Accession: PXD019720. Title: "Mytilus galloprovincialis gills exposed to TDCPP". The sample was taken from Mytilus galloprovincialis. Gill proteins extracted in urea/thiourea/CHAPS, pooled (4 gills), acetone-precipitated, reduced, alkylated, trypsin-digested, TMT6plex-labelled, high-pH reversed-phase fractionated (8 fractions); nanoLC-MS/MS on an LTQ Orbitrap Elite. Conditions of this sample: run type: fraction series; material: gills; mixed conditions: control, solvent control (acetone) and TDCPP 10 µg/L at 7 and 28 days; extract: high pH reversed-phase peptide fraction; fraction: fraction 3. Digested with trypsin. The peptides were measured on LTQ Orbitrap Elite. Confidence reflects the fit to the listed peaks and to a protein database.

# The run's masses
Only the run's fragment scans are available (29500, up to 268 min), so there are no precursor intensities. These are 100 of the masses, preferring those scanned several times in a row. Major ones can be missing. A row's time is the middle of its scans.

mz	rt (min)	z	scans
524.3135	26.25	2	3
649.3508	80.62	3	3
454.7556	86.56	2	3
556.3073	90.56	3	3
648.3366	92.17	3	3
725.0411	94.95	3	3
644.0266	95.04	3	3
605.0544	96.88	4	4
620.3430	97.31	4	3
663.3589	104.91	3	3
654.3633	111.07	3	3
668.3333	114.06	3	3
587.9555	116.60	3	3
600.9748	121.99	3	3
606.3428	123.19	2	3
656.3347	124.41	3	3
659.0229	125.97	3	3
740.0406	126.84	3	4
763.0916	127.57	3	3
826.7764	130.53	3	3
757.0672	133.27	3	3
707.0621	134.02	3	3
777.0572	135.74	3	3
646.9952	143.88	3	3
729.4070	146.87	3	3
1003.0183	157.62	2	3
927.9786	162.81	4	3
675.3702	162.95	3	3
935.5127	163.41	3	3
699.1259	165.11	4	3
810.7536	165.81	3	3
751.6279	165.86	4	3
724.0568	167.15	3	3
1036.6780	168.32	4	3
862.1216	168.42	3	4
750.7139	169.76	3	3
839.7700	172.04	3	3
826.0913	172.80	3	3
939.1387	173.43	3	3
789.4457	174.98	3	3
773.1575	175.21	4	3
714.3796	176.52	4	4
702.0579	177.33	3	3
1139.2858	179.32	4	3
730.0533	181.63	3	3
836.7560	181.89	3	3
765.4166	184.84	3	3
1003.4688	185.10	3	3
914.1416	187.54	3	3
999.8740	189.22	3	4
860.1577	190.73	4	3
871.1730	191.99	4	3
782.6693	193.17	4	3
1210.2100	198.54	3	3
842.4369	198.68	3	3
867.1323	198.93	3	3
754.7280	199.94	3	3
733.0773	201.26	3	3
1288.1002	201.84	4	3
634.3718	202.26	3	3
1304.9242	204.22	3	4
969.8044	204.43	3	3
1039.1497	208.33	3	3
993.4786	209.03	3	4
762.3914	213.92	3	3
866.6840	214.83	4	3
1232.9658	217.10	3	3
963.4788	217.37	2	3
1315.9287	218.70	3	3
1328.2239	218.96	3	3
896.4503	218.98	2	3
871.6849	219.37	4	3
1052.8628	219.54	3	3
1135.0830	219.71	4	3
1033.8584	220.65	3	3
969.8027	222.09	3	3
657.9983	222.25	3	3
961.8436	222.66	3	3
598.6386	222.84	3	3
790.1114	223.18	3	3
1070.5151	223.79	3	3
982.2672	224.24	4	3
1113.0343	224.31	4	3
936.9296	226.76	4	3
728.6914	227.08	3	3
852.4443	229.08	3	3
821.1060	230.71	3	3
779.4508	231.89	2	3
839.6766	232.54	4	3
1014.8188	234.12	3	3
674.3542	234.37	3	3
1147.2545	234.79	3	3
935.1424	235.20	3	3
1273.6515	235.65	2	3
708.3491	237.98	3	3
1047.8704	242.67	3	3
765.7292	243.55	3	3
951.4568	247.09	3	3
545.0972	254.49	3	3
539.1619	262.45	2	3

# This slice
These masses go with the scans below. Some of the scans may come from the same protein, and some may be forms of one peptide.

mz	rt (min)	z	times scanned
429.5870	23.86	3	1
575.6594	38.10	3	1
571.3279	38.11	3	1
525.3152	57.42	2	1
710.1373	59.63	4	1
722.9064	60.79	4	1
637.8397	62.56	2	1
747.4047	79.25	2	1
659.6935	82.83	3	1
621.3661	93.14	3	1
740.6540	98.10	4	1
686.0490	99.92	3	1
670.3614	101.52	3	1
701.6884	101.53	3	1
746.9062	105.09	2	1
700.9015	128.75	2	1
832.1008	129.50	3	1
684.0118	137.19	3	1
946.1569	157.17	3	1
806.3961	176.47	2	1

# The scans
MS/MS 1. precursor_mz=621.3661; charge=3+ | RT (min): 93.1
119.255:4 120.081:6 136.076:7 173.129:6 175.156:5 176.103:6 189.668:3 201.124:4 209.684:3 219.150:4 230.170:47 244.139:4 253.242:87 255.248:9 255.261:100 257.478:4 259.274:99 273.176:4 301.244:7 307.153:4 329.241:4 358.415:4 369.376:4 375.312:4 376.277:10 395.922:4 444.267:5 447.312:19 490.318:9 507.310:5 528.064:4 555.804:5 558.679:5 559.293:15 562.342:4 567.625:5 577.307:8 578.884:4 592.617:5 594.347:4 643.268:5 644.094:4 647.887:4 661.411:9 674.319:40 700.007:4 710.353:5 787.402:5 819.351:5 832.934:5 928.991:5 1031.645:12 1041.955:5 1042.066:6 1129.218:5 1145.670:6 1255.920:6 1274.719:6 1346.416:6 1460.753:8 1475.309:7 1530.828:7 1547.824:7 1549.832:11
Annotation: 376.277 = y1 +K[TMT6plex] | 447.312 = y2 +A | 562.342 = y3 +D | 661.411 = y4 +V | 329.241 = b1 +[TMT6plex]-V | 444.267 = b2 +D | 559.293 = b3 +D | 674.319 = b4 +N[Deamidated] | 301.244 = a1 | 230.170 = tag ion
Proposed sequence: [TMT6plex]-VDDN[Deamidated]GK[TMT6plex]IVDAK[TMT6plex]
Confidence: 80%

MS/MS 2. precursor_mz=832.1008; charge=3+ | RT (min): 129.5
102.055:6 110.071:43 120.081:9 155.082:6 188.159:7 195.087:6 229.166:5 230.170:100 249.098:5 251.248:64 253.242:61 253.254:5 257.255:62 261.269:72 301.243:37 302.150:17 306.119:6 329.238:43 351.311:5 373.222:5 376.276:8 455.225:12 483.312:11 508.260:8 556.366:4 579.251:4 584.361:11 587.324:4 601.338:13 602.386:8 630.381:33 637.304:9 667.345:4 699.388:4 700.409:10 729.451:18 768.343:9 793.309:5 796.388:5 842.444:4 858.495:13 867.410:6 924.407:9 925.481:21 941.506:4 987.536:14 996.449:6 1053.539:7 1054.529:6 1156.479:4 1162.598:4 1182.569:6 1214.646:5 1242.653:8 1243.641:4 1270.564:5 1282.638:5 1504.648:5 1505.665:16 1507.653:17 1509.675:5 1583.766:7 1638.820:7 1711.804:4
Annotation: 455.225 = y4 | 924.407 = y8 | 329.238 = b1 +[TMT6plex]-V | 483.312 = b3 +PG | 630.381 = b4 +F | 729.451 = b5 +V | 858.495 = b6 +E | 987.536 = b7 +E | 301.243 = a1 | 602.386 = a4 | 302.150 = internal PGF | 584.361 = internal PEK[TMT6plex] | 699.388 = internal K[TMT6plex]PED | 925.481 = internal PEK[TMT6plex]PED | 102.055 = Imm-E | 110.071 = Imm-H | 120.081 = Imm-F | 230.170 = tag ion
Proposed sequence: [TMT6plex]-VPGFVEEPEK[TMT6plex]PEDQHGEL
Confidence: 90%

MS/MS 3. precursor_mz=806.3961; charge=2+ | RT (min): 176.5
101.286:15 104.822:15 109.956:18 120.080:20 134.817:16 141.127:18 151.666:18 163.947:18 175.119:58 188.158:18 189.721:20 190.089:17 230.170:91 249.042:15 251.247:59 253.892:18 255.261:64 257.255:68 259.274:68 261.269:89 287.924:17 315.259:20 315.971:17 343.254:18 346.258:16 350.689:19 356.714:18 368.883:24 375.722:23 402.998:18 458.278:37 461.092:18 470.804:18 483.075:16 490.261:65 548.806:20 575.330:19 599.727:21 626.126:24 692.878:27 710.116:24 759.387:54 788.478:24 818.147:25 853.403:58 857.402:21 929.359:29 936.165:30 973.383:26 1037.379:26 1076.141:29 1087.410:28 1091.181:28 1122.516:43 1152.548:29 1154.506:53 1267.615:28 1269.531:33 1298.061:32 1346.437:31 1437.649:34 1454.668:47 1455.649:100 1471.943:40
Annotation: 175.119 = y1 +R | 490.261 = y4 +SID | 853.403 = y7 +TFD | 1154.506 = y9 +WD | 1269.531 = y10 +D | 343.254 = b1 +[TMT6plex]-I | 458.278 = b2 +D | 759.387 = b4 +WD | 1122.516 = b7 +TFD | 315.259 = a1 | 120.080 = Imm-F | 230.170 = tag ion
Proposed sequence: [TMT6plex]-IDWDTFDSIDR
Confidence: 99%

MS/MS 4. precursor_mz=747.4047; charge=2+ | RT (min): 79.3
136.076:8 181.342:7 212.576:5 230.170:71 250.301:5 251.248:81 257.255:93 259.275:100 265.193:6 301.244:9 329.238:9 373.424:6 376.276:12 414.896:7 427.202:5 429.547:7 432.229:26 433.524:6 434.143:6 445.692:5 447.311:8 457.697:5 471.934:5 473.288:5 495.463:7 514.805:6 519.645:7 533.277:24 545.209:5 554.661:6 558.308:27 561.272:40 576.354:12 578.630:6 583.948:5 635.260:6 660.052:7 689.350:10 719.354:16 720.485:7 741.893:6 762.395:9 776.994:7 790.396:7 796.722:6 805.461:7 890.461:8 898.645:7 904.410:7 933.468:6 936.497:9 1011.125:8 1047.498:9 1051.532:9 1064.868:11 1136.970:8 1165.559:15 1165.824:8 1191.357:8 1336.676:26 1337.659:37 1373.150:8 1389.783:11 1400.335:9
Annotation: 376.276 = y1 +K[TMT6plex] | 447.311 = y2 +A | 576.354 = y3 +E | 805.461 = y5 +TQ | 936.497 = y6 +M | 1051.532 = y7 +D | 329.238 = b1 +[TMT6plex]-V | 558.308 = b3 +ND | 689.350 = b4 +M | 790.396 = b5 +T | 1047.498 = b7 +QE | 301.244 = a1 | 230.170 = tag ion
Proposed sequence: [TMT6plex]-VNDMTQEAK[TMT6plex]
Confidence: 99%

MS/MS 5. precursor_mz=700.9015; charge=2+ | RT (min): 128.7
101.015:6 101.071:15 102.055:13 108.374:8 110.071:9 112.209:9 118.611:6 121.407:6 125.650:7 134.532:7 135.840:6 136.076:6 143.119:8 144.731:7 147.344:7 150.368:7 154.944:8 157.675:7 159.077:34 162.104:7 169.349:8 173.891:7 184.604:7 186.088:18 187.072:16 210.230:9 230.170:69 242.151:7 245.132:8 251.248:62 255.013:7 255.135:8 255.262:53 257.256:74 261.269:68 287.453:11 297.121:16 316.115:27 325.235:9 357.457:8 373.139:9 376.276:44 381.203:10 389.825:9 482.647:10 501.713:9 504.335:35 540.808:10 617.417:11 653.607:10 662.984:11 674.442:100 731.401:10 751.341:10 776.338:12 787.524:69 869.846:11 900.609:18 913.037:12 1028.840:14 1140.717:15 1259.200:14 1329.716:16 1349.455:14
Annotation: 376.276 = y1 +K[TMT6plex] | 504.335 = y2 +Q | 617.417 = y3 +L | 674.442 = y4 +G | 787.524 = y5 +L | 900.609 = y6 +L | 187.072 = b2 +DA | 316.115 = b3 +E | 373.139 = b4 +G | 159.077 = a2 | 101.071 = Imm-Q | 102.055 = Imm-E | 230.170 = tag ion
Proposed sequence: DAEGQLLGLQK[TMT6plex]
Confidence: 99%

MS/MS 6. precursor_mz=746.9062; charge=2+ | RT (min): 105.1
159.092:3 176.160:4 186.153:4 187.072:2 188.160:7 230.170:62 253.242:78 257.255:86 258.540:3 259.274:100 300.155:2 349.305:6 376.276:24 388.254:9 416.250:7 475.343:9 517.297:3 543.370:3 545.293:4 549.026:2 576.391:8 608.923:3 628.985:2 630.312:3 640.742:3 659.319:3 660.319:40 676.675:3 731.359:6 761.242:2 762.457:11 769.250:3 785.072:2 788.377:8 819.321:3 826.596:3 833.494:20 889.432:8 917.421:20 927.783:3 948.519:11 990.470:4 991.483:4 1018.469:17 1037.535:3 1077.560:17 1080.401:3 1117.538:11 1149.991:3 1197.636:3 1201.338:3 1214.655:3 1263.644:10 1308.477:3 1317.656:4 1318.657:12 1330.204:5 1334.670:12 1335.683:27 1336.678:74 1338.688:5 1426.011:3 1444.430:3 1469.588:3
Annotation: 376.276 = y1 +K[TMT6plex] | 475.343 = y2 +V | 576.391 = y3 +T | 762.457 = y5 +GE | 833.494 = y6 +A | 948.519 = y7 +D | 1077.560 = y8 +E | 416.250 = b1 +[TMT6plex]-W | 545.293 = b2 +E | 660.319 = b3 +D | 731.359 = b4 +A | 788.377 = b5 +G | 917.421 = b6 +E | 1018.469 = b7 +T | 1117.538 = b8 +V | 388.254 = a1 | 517.297 = a2 | 889.432 = a6 | 990.470 = a7 | 159.092 = Imm-W | 230.170 = tag ion
Proposed sequence: [TMT6plex]-WEDAGETVK[TMT6plex]
Confidence: 99%

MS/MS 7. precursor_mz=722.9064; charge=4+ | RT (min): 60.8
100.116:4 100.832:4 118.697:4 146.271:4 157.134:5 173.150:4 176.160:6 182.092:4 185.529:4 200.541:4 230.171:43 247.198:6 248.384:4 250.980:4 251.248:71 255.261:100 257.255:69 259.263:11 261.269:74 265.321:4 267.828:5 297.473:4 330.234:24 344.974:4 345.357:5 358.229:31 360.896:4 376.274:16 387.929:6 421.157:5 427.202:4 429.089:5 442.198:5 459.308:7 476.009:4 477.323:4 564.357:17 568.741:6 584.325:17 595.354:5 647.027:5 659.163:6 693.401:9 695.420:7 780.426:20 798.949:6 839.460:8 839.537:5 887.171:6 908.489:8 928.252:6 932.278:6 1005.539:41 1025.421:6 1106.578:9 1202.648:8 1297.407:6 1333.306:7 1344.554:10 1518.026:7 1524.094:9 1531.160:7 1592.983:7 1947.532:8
Annotation: 376.274 = y1 +K[TMT6plex] | 477.323 = y2 +T | 564.357 = y3 +S | 693.401 = y4 +E | 780.426 = y5 +S | 908.489 = y6 +Q | 1005.539 = y7 +P | 1106.578 = y8 +T | 358.229 = b1 +[TMT6plex]-Q | 584.325 = b3 +PE | 459.308 = y2-H2O | 330.234 = a1 | 230.171 = tag ion
Proposed sequence: [TMT6plex]-QPEPEK[TMT6plex]K[TMT6plex]EETPQSESTK[TMT6plex]
Confidence: 99%

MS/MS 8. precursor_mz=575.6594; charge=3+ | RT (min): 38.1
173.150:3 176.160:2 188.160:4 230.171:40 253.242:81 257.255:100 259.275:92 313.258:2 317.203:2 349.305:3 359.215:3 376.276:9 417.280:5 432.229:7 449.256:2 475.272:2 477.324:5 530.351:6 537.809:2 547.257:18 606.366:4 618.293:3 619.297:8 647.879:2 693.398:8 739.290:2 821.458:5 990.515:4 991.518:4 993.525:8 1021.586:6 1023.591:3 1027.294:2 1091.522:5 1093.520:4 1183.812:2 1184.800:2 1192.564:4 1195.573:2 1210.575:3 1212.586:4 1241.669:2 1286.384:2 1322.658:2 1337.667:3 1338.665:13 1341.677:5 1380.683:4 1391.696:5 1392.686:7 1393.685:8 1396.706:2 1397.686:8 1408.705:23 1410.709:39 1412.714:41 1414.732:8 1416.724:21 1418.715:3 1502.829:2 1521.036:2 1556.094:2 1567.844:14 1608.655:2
Annotation: 376.276 = y1 +K[TMT6plex] | 477.324 = y2 +T | 606.366 = y3 +E | 693.398 = y4 +S | 821.458 = y5 +Q | 317.203 = b1 +[TMT6plex]-S | 432.229 = b2 +D | 547.257 = b3 +D | 230.171 = tag ion
Proposed sequence: [TMT6plex]-SDDK[TMT6plex]QSETK[TMT6plex]
Confidence: 90%

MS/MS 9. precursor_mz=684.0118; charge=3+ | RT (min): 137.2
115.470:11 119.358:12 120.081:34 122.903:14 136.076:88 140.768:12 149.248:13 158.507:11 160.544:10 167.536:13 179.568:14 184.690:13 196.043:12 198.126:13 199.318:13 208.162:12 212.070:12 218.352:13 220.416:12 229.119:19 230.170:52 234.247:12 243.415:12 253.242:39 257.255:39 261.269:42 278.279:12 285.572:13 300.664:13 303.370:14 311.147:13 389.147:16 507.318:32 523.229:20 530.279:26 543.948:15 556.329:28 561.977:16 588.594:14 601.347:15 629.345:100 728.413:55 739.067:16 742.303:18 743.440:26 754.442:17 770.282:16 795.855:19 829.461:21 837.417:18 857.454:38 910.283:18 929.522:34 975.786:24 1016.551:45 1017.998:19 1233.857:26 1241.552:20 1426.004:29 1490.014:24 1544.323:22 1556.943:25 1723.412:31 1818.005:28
Annotation: 507.318 = y2 +MK[TMT6plex] | 530.279 = b3 +[TMT6plex]-NEG | 629.345 = b4 +V | 728.413 = b5 +V | 857.454 = b6 +E | 601.347 = a4 | 829.461 = a6 | 120.081 = Imm-F | 136.076 = Imm-Y | 230.170 = tag ion
Proposed sequence: [TMT6plex]-NEGVVEFSSYSDMK[TMT6plex]
Confidence: 90%

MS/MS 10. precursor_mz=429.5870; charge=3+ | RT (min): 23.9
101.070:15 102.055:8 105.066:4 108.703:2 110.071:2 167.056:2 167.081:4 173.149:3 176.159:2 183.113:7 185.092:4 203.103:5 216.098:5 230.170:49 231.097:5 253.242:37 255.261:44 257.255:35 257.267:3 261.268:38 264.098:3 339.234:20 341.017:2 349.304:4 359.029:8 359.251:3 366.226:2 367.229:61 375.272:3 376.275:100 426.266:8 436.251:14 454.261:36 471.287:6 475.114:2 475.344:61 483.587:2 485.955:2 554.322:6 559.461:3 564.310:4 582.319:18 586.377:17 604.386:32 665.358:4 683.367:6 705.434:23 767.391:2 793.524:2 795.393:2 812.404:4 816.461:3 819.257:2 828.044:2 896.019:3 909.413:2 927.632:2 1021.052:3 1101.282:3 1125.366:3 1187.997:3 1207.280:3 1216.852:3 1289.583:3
Annotation: 376.275 = y1 +K[TMT6plex] | 475.344 = y2 +V | 604.386 = y3 +E | 705.434 = y4 +T | 367.229 = b1 +[TMT6plex]-H | 454.261 = b2 +S | 582.319 = b3 +Q | 683.367 = b4 +T | 812.404 = b5 +E | 359.251 = y1-NH3 | 586.377 = y3-H2O | 816.461 = y5-NH3 | 436.251 = b2-H2O | 564.310 = b3-H2O | 665.358 = b4-H2O | 339.234 = a1 | 426.266 = a2 | 554.322 = a3 | 203.103 = internal TE-CO | 216.098 = internal SQ | 231.097 = internal TE | 101.070 = Imm-Q | 102.055 = Imm-E | 110.071 = Imm-H | 230.170 = tag ion
Proposed sequence: [TMT6plex]-HSQTEVK[TMT6plex]
Confidence: 99%

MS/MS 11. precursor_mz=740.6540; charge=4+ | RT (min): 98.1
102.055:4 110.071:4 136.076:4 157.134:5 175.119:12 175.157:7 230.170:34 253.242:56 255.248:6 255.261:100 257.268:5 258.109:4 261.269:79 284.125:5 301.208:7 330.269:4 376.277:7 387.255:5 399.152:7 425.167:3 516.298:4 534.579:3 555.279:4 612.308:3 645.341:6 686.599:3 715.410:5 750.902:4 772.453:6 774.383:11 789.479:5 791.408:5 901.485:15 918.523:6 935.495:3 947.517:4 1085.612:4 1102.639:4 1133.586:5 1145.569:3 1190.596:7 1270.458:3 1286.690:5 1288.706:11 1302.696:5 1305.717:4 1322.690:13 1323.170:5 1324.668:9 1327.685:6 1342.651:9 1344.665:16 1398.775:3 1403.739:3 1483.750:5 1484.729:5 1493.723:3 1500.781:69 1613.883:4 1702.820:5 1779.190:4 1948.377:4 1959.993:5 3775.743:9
Annotation: 175.119 = y1 +R | 789.479 = y4 +QEK[TMT6plex] | 918.523 = y5 +E | 1102.639 = y7 +AI | 1288.706 = y9 +AD | 1403.739 = y10 +D | 1500.781 = y11 +P | 750.902 = y11++ | 1613.883 = y12 +L | 301.208 = b1 +[TMT6plex]-A | 516.298 = b3 +NT | 645.341 = b4 +E | 774.383 = b5 +E | 772.453 = y4-NH3 | 901.485 = y5-NH3 | 1085.612 = y7-NH3 | 1483.750 = y11-NH3 | 387.255 = a2 | 258.109 = internal ADA | 284.125 = internal PDA | 399.152 = internal PDAD | 102.055 = Imm-E | 230.170 = tag ion
Proposed sequence: [TMT6plex]-ANTEEK[TMT6plex]NTLPDADAIEQEK[TMT6plex]R
Confidence: 99%

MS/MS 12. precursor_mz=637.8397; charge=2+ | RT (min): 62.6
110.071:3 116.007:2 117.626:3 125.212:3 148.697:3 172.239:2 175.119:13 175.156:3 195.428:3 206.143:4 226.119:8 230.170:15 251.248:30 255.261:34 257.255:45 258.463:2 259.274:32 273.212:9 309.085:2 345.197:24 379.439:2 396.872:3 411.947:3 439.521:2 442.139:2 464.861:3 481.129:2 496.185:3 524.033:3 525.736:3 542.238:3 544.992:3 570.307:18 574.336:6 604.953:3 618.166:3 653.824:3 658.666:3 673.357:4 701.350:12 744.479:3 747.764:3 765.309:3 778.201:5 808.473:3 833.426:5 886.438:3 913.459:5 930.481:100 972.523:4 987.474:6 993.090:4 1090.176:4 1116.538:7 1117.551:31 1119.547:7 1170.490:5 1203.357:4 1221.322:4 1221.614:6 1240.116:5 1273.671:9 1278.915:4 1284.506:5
Annotation: 175.119 = y1 +R | 574.336 = y5 | 833.426 = y7 +QM | 930.481 = y8 +P | 345.197 = b1 +[TMT6plex]-D | 570.307 = b3 +PQ | 701.350 = b4 +M | 886.438 = b6 +QG | 987.474 = b7 +T | 913.459 = y8-NH3 | 673.357 = a4 | 542.238 = internal PQMQG | 230.170 = tag ion
Proposed sequence: [TMT6plex]-DPQMQGTIR
Confidence: 99%

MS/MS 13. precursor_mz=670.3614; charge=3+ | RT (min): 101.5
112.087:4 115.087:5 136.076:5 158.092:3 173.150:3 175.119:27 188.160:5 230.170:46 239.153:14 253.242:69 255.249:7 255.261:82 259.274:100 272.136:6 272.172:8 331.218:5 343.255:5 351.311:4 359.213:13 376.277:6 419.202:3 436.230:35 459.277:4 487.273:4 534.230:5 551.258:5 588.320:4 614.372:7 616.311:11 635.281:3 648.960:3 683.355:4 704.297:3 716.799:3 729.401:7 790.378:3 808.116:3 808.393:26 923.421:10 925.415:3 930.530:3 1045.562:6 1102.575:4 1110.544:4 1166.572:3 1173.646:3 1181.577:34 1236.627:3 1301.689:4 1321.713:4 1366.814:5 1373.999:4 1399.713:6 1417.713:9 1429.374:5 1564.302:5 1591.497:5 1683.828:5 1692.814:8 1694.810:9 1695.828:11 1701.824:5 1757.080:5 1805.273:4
Annotation: 175.119 = y1 +R | 436.230 = y3 +FN | 551.258 = y4 +N[Deamidated] | 808.393 = y7 +GVT | 923.421 = y8 +D | 359.213 = b1 +[TMT6plex]-E | 487.273 = b2 +Q | 616.311 = b3 +E | 729.401 = b4 +L | 158.092 = y1-NH3 | 272.136 = y2-NH3 | 419.202 = y3-NH3 | 534.230 = y4-NH3 | 635.281 = y5-NH3 | 790.378 = y7-H2O | 331.218 = a1 | 459.277 = a2 | 588.320 = a3 | 112.087 = Imm-R-NH3 | 230.170 = tag ion
Proposed sequence: [TMT6plex]-EQELK[TMT6plex]DGVTN[Deamidated]FNR
Confidence: 99%

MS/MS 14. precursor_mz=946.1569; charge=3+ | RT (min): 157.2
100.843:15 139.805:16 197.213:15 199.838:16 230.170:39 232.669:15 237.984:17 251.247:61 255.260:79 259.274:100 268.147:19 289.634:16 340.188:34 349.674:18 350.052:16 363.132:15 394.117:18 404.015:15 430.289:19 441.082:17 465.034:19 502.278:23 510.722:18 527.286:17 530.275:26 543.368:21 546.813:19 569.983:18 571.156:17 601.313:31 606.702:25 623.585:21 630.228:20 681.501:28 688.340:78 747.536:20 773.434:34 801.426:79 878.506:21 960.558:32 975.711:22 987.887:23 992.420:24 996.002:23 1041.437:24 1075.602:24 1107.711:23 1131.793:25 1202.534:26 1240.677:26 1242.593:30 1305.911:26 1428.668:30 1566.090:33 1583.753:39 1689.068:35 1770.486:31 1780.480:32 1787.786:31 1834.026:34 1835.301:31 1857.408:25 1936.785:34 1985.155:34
Annotation: 960.558 = y6 | 1075.602 = y7 +D | 1583.753 = y11 | 530.275 = b3 +[TMT6plex]-GNE | 601.313 = b4 +A | 688.340 = b5 +S | 801.426 = b6 +L | 502.278 = a3 | 773.434 = a6 | 230.170 = tag ion
Proposed sequence: [TMT6plex]-GNEASLPLELC[Carbamidomethyl]SNFDADEIK[TMT6plex]R
Confidence: 90%

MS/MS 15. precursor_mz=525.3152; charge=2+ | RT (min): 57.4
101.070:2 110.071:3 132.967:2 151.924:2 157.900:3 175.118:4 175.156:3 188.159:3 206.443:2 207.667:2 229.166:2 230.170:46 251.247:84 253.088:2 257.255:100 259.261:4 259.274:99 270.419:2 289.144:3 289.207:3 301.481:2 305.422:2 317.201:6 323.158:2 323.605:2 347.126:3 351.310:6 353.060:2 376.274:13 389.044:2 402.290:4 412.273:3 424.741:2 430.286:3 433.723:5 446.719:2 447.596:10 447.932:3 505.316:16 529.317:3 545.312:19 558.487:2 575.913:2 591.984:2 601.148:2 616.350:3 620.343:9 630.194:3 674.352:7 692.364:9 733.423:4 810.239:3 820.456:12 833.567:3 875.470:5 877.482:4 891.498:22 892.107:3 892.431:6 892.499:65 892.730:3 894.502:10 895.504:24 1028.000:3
Annotation: -
Proposed sequence: no reliable match

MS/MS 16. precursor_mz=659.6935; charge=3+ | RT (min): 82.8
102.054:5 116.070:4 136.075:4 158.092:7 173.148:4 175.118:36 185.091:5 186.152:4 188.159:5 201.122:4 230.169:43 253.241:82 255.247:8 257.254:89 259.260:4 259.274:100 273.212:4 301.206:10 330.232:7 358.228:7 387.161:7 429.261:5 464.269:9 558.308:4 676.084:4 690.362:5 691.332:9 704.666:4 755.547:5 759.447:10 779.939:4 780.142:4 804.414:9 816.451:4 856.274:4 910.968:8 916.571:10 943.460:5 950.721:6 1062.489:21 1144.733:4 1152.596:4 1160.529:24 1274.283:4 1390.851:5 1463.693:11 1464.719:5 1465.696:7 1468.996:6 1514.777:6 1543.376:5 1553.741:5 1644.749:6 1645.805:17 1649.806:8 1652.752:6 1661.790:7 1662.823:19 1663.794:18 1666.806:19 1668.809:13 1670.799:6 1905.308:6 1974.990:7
Annotation: 175.118 = y1 +R | 691.332 = y6 | 804.414 = y7 +L | 1062.489 = y9 +EE | 358.228 = b1 +[TMT6plex]-Q | 429.261 = b2 +A | 558.308 = b3 +E | 158.092 = y1-NH3 | 387.161 = y3-NH3 | 330.232 = a1 | 102.054 = Imm-E | 230.169 = tag ion
Proposed sequence: [TMT6plex]-QAEK[TMT6plex]EELSSLNDR
Confidence: 90%

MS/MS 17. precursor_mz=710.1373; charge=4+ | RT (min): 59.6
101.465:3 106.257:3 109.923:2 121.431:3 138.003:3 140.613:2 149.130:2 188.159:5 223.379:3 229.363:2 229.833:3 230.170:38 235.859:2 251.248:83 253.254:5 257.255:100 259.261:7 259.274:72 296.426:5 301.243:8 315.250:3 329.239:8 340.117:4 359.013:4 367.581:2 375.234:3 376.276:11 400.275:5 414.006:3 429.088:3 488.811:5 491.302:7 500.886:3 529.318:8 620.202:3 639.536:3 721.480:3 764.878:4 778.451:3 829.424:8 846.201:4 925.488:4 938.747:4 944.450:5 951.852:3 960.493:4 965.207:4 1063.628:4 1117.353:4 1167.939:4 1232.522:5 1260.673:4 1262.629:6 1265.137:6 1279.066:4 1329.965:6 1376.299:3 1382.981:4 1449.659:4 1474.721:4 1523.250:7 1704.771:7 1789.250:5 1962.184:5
Annotation: 376.276 = y1 +K[TMT6plex] | 491.302 = y2 +D | 488.811 = y4++ +QK[TMT6plex] | 329.239 = b1 +[TMT6plex]-V | 400.275 = b2 +A | 529.318 = b3 +E | 829.424 = b6 +GNE | 301.243 = a1 | 230.170 = tag ion
Proposed sequence: [TMT6plex]-VAEGNENK[TMT6plex]EETSDQK[TMT6plex]DK[TMT6plex]
Confidence: 90%

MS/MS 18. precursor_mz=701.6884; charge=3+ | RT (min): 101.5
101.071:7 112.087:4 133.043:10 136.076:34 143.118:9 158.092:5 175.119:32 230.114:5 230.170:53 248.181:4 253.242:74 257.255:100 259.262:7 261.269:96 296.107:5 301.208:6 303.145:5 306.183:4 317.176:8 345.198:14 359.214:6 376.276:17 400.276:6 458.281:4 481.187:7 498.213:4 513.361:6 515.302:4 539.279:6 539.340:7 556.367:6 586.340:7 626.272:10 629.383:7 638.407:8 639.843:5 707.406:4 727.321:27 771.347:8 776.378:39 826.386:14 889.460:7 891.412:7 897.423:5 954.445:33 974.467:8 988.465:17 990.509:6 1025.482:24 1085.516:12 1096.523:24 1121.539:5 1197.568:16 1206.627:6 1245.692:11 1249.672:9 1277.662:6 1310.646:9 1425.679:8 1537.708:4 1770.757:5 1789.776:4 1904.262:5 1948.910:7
Annotation: 175.119 = y1 +R | 498.213 = y3 +C[Carbamidomethyl]Y | 626.272 = y4 +Q | 727.321 = y5 +T | 826.386 = y6 +V | 897.423 = y7 +A | 954.445 = y8 +G | 1025.482 = y9 +A | 1096.523 = y10 +A | 1197.568 = y11 +T | 1310.646 = y12 +L | 1425.679 = y13 +D | 359.214 = b1 +[TMT6plex]-E | 1206.627 = b9 | 1277.662 = b10 +A | 158.092 = y1-NH3 | 481.187 = y3-NH3 | 776.378 = b4-NH3 | 889.460 = b5-NH3 | 990.509 = b6-NH3 | 1249.672 = a10 | 101.071 = Imm-Q | 112.087 = Imm-R-NH3 | 133.043 = Imm-C(cam) | 136.076 = Imm-Y | 230.170 = tag ion
Proposed sequence: [TMT6plex]-EYRDLTAAGAVTQC[Carbamidomethyl]YR
Confidence: 99%

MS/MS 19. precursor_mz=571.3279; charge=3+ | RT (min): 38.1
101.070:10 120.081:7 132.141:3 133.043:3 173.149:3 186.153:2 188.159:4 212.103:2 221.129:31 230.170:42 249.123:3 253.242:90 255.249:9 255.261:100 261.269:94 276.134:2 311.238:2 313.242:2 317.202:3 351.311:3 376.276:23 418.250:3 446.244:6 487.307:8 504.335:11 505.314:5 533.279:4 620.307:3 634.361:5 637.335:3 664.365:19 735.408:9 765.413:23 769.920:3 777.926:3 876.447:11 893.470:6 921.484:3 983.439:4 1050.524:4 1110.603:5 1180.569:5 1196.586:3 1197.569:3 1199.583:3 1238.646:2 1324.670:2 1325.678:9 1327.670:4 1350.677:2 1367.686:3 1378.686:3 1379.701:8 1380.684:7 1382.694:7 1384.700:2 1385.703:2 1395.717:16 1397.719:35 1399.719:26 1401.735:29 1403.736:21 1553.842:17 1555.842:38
Annotation: 376.276 = y1 +K[TMT6plex] | 505.314 = y2 +E | 634.361 = y3 +E | 735.408 = y4 +T | 317.202 = b1 +[TMT6plex]-S | 446.244 = b2 +E | 533.279 = b3 +S | 620.307 = b4 +S | 487.307 = y2-H2O | 418.250 = a2 | 230.170 = tag ion
Proposed sequence: [TMT6plex]-SESSK[TMT6plex]TEEK[TMT6plex]
Confidence: 90%

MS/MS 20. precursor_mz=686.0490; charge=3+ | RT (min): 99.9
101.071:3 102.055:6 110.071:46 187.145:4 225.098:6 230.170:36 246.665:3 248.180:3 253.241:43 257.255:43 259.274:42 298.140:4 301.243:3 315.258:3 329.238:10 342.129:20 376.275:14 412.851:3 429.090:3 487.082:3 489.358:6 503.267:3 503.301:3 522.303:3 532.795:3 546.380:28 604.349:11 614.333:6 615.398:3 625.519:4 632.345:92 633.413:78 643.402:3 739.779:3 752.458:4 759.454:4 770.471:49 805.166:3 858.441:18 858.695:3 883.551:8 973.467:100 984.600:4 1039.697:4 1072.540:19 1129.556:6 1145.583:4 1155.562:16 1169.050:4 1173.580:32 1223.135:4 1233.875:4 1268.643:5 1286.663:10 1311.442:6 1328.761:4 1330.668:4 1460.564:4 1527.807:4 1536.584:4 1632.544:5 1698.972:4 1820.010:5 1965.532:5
Annotation: 376.275 = y1 +K[TMT6plex] | 489.358 = y2 +L | 546.380 = y3 +G | 633.413 = y4 +S | 770.471 = y5 +H | 883.551 = y6 +I | 984.600 = y7 +T | 329.238 = b1 +[TMT6plex]-V | 503.301 = b3 +SS | 632.345 = b4 +E | 858.441 = b6 +PE | 973.467 = b7 +D | 1072.540 = b8 +V | 1173.580 = b9 +T | 1286.663 = b10 +I | 615.398 = y4-H2O | 752.458 = y5-H2O | 614.333 = b4-H2O | 1155.562 = b9-H2O | 301.243 = a1 | 604.349 = a4 | 1145.583 = a9 | 225.098 = internal HS | 342.129 = internal PED | 102.055 = Imm-E | 110.071 = Imm-H | 230.170 = tag ion
Proposed sequence: [TMT6plex]-VSSEPEDVTIHSGLK[TMT6plex]
Confidence: 99%

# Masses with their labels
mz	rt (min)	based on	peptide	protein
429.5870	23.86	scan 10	[TMT6plex]-HSQTEVK[TMT6plex]	Thymosin beta (A0A8B6DFA7)
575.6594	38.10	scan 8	[TMT6plex]-SDDK[TMT6plex]QSETK[TMT6plex]	5'-AMP-activated protein kinase subunit beta-1 (A0A8B6BQ82)
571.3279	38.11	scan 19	[TMT6plex]-SESSK[TMT6plex]TEEK[TMT6plex]	5'-AMP-activated protein kinase subunit beta-1 (A0A8B6BQ82)
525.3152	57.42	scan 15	unassigned	-
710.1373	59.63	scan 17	[TMT6plex]-VAEGNENK[TMT6plex]EETSDQK[TMT6plex]DK[TMT6plex]	5'-AMP-activated protein kinase subunit beta-1 (A0A8B6BQ82)
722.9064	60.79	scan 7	[TMT6plex]-QPEPEK[TMT6plex]K[TMT6plex]EETPQSESTK[TMT6plex]	5'-AMP-activated protein kinase subunit beta-1 (A0A8B6BQ82)
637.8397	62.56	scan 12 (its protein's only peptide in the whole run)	[TMT6plex]-DPQMQGTIR	EF-hand domain-containing protein (A0A8B6CV37) (rests on one peptide)
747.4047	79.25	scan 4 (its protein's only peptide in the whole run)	[TMT6plex]-VNDMTQEAK[TMT6plex]	N-acetyl-D-glucosamine kinase (A0A8B6CSN9) (rests on one peptide)
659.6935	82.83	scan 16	[TMT6plex]-QAEK[TMT6plex]EELSSLNDR	Lamin B (A0A8B6EC67)
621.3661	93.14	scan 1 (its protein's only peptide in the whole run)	[TMT6plex]-VDDN[Deamidated]GK[TMT6plex]IVDAK[TMT6plex] (uncertain)	Iron-sulfur cluster assembly enzyme ISCU (A0A8B6FDW2), if the peptide is right (rests on one peptide)
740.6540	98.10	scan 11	[TMT6plex]-ANTEEK[TMT6plex]NTLPDADAIEQEK[TMT6plex]R	Thymosin beta (A0A8B6DFA7)
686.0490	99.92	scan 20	[TMT6plex]-VSSEPEDVTIHSGLK[TMT6plex]	2-oxoglutarate dehydrogenase, mitochondrial (A0A8B6D0A9)
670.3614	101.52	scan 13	[TMT6plex]-EQELK[TMT6plex]DGVTN[Deamidated]FNR	Thymosin beta (A0A8B6DFA7)
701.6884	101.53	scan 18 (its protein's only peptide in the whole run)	[TMT6plex]-EYRDLTAAGAVTQC[Carbamidomethyl]YR	60S ribosomal protein L18a (A0A8B6F3Z0) (rests on one peptide)
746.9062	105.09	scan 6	[TMT6plex]-WEDAGETVK[TMT6plex]	5'-AMP-activated protein kinase subunit beta-1 (A0A8B6BQ82)
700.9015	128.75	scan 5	DAEGQLLGLQK[TMT6plex]	Lamin B (A0A8B6EC67)
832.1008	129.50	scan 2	[TMT6plex]-VPGFVEEPEK[TMT6plex]PEDQHGEL	prostaglandin-endoperoxide synthase (A0A8B6H908)
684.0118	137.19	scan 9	[TMT6plex]-NEGVVEFSSYSDMK[TMT6plex]	Splicing factor, arginine/serine-rich 4/5/6 (A0A8B6FSC3)
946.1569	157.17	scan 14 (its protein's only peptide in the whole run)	[TMT6plex]-GNEASLPLELC[Carbamidomethyl]SNFDADEIK[TMT6plex]R	Serine/threonine-protein phosphatase 2B regulatory subunit (A0A8B6FG56) (rests on one peptide)
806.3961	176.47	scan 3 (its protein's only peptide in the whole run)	[TMT6plex]-IDWDTFDSIDR	Uncharacterized protein (A0A8B6DFE7) (rests on one peptide)

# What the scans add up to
- Scans 5 and 16: 2 peptides of Lamin B (MGAL_10B030651, A0A8B6EC67). These scans cover residues 48-60 and 148-158 of its 806 residues.
- Scans 6, 7, 8, 17 and 19: 5 peptides of 5'-AMP-activated protein kinase subunit beta-1 (MGAL_10B085667, A0A8B6BQ82). These scans cover residues 45-61, 67-75, 111-119, 157-173 and 274-282 of its 347 residues.
- Scans 10, 11 and 13: 3 peptides of Thymosin beta (MGAL_10B004180, A0A8B6DFA7). These scans cover residues 105-124, 142-148 and 201-213 of its 240 residues.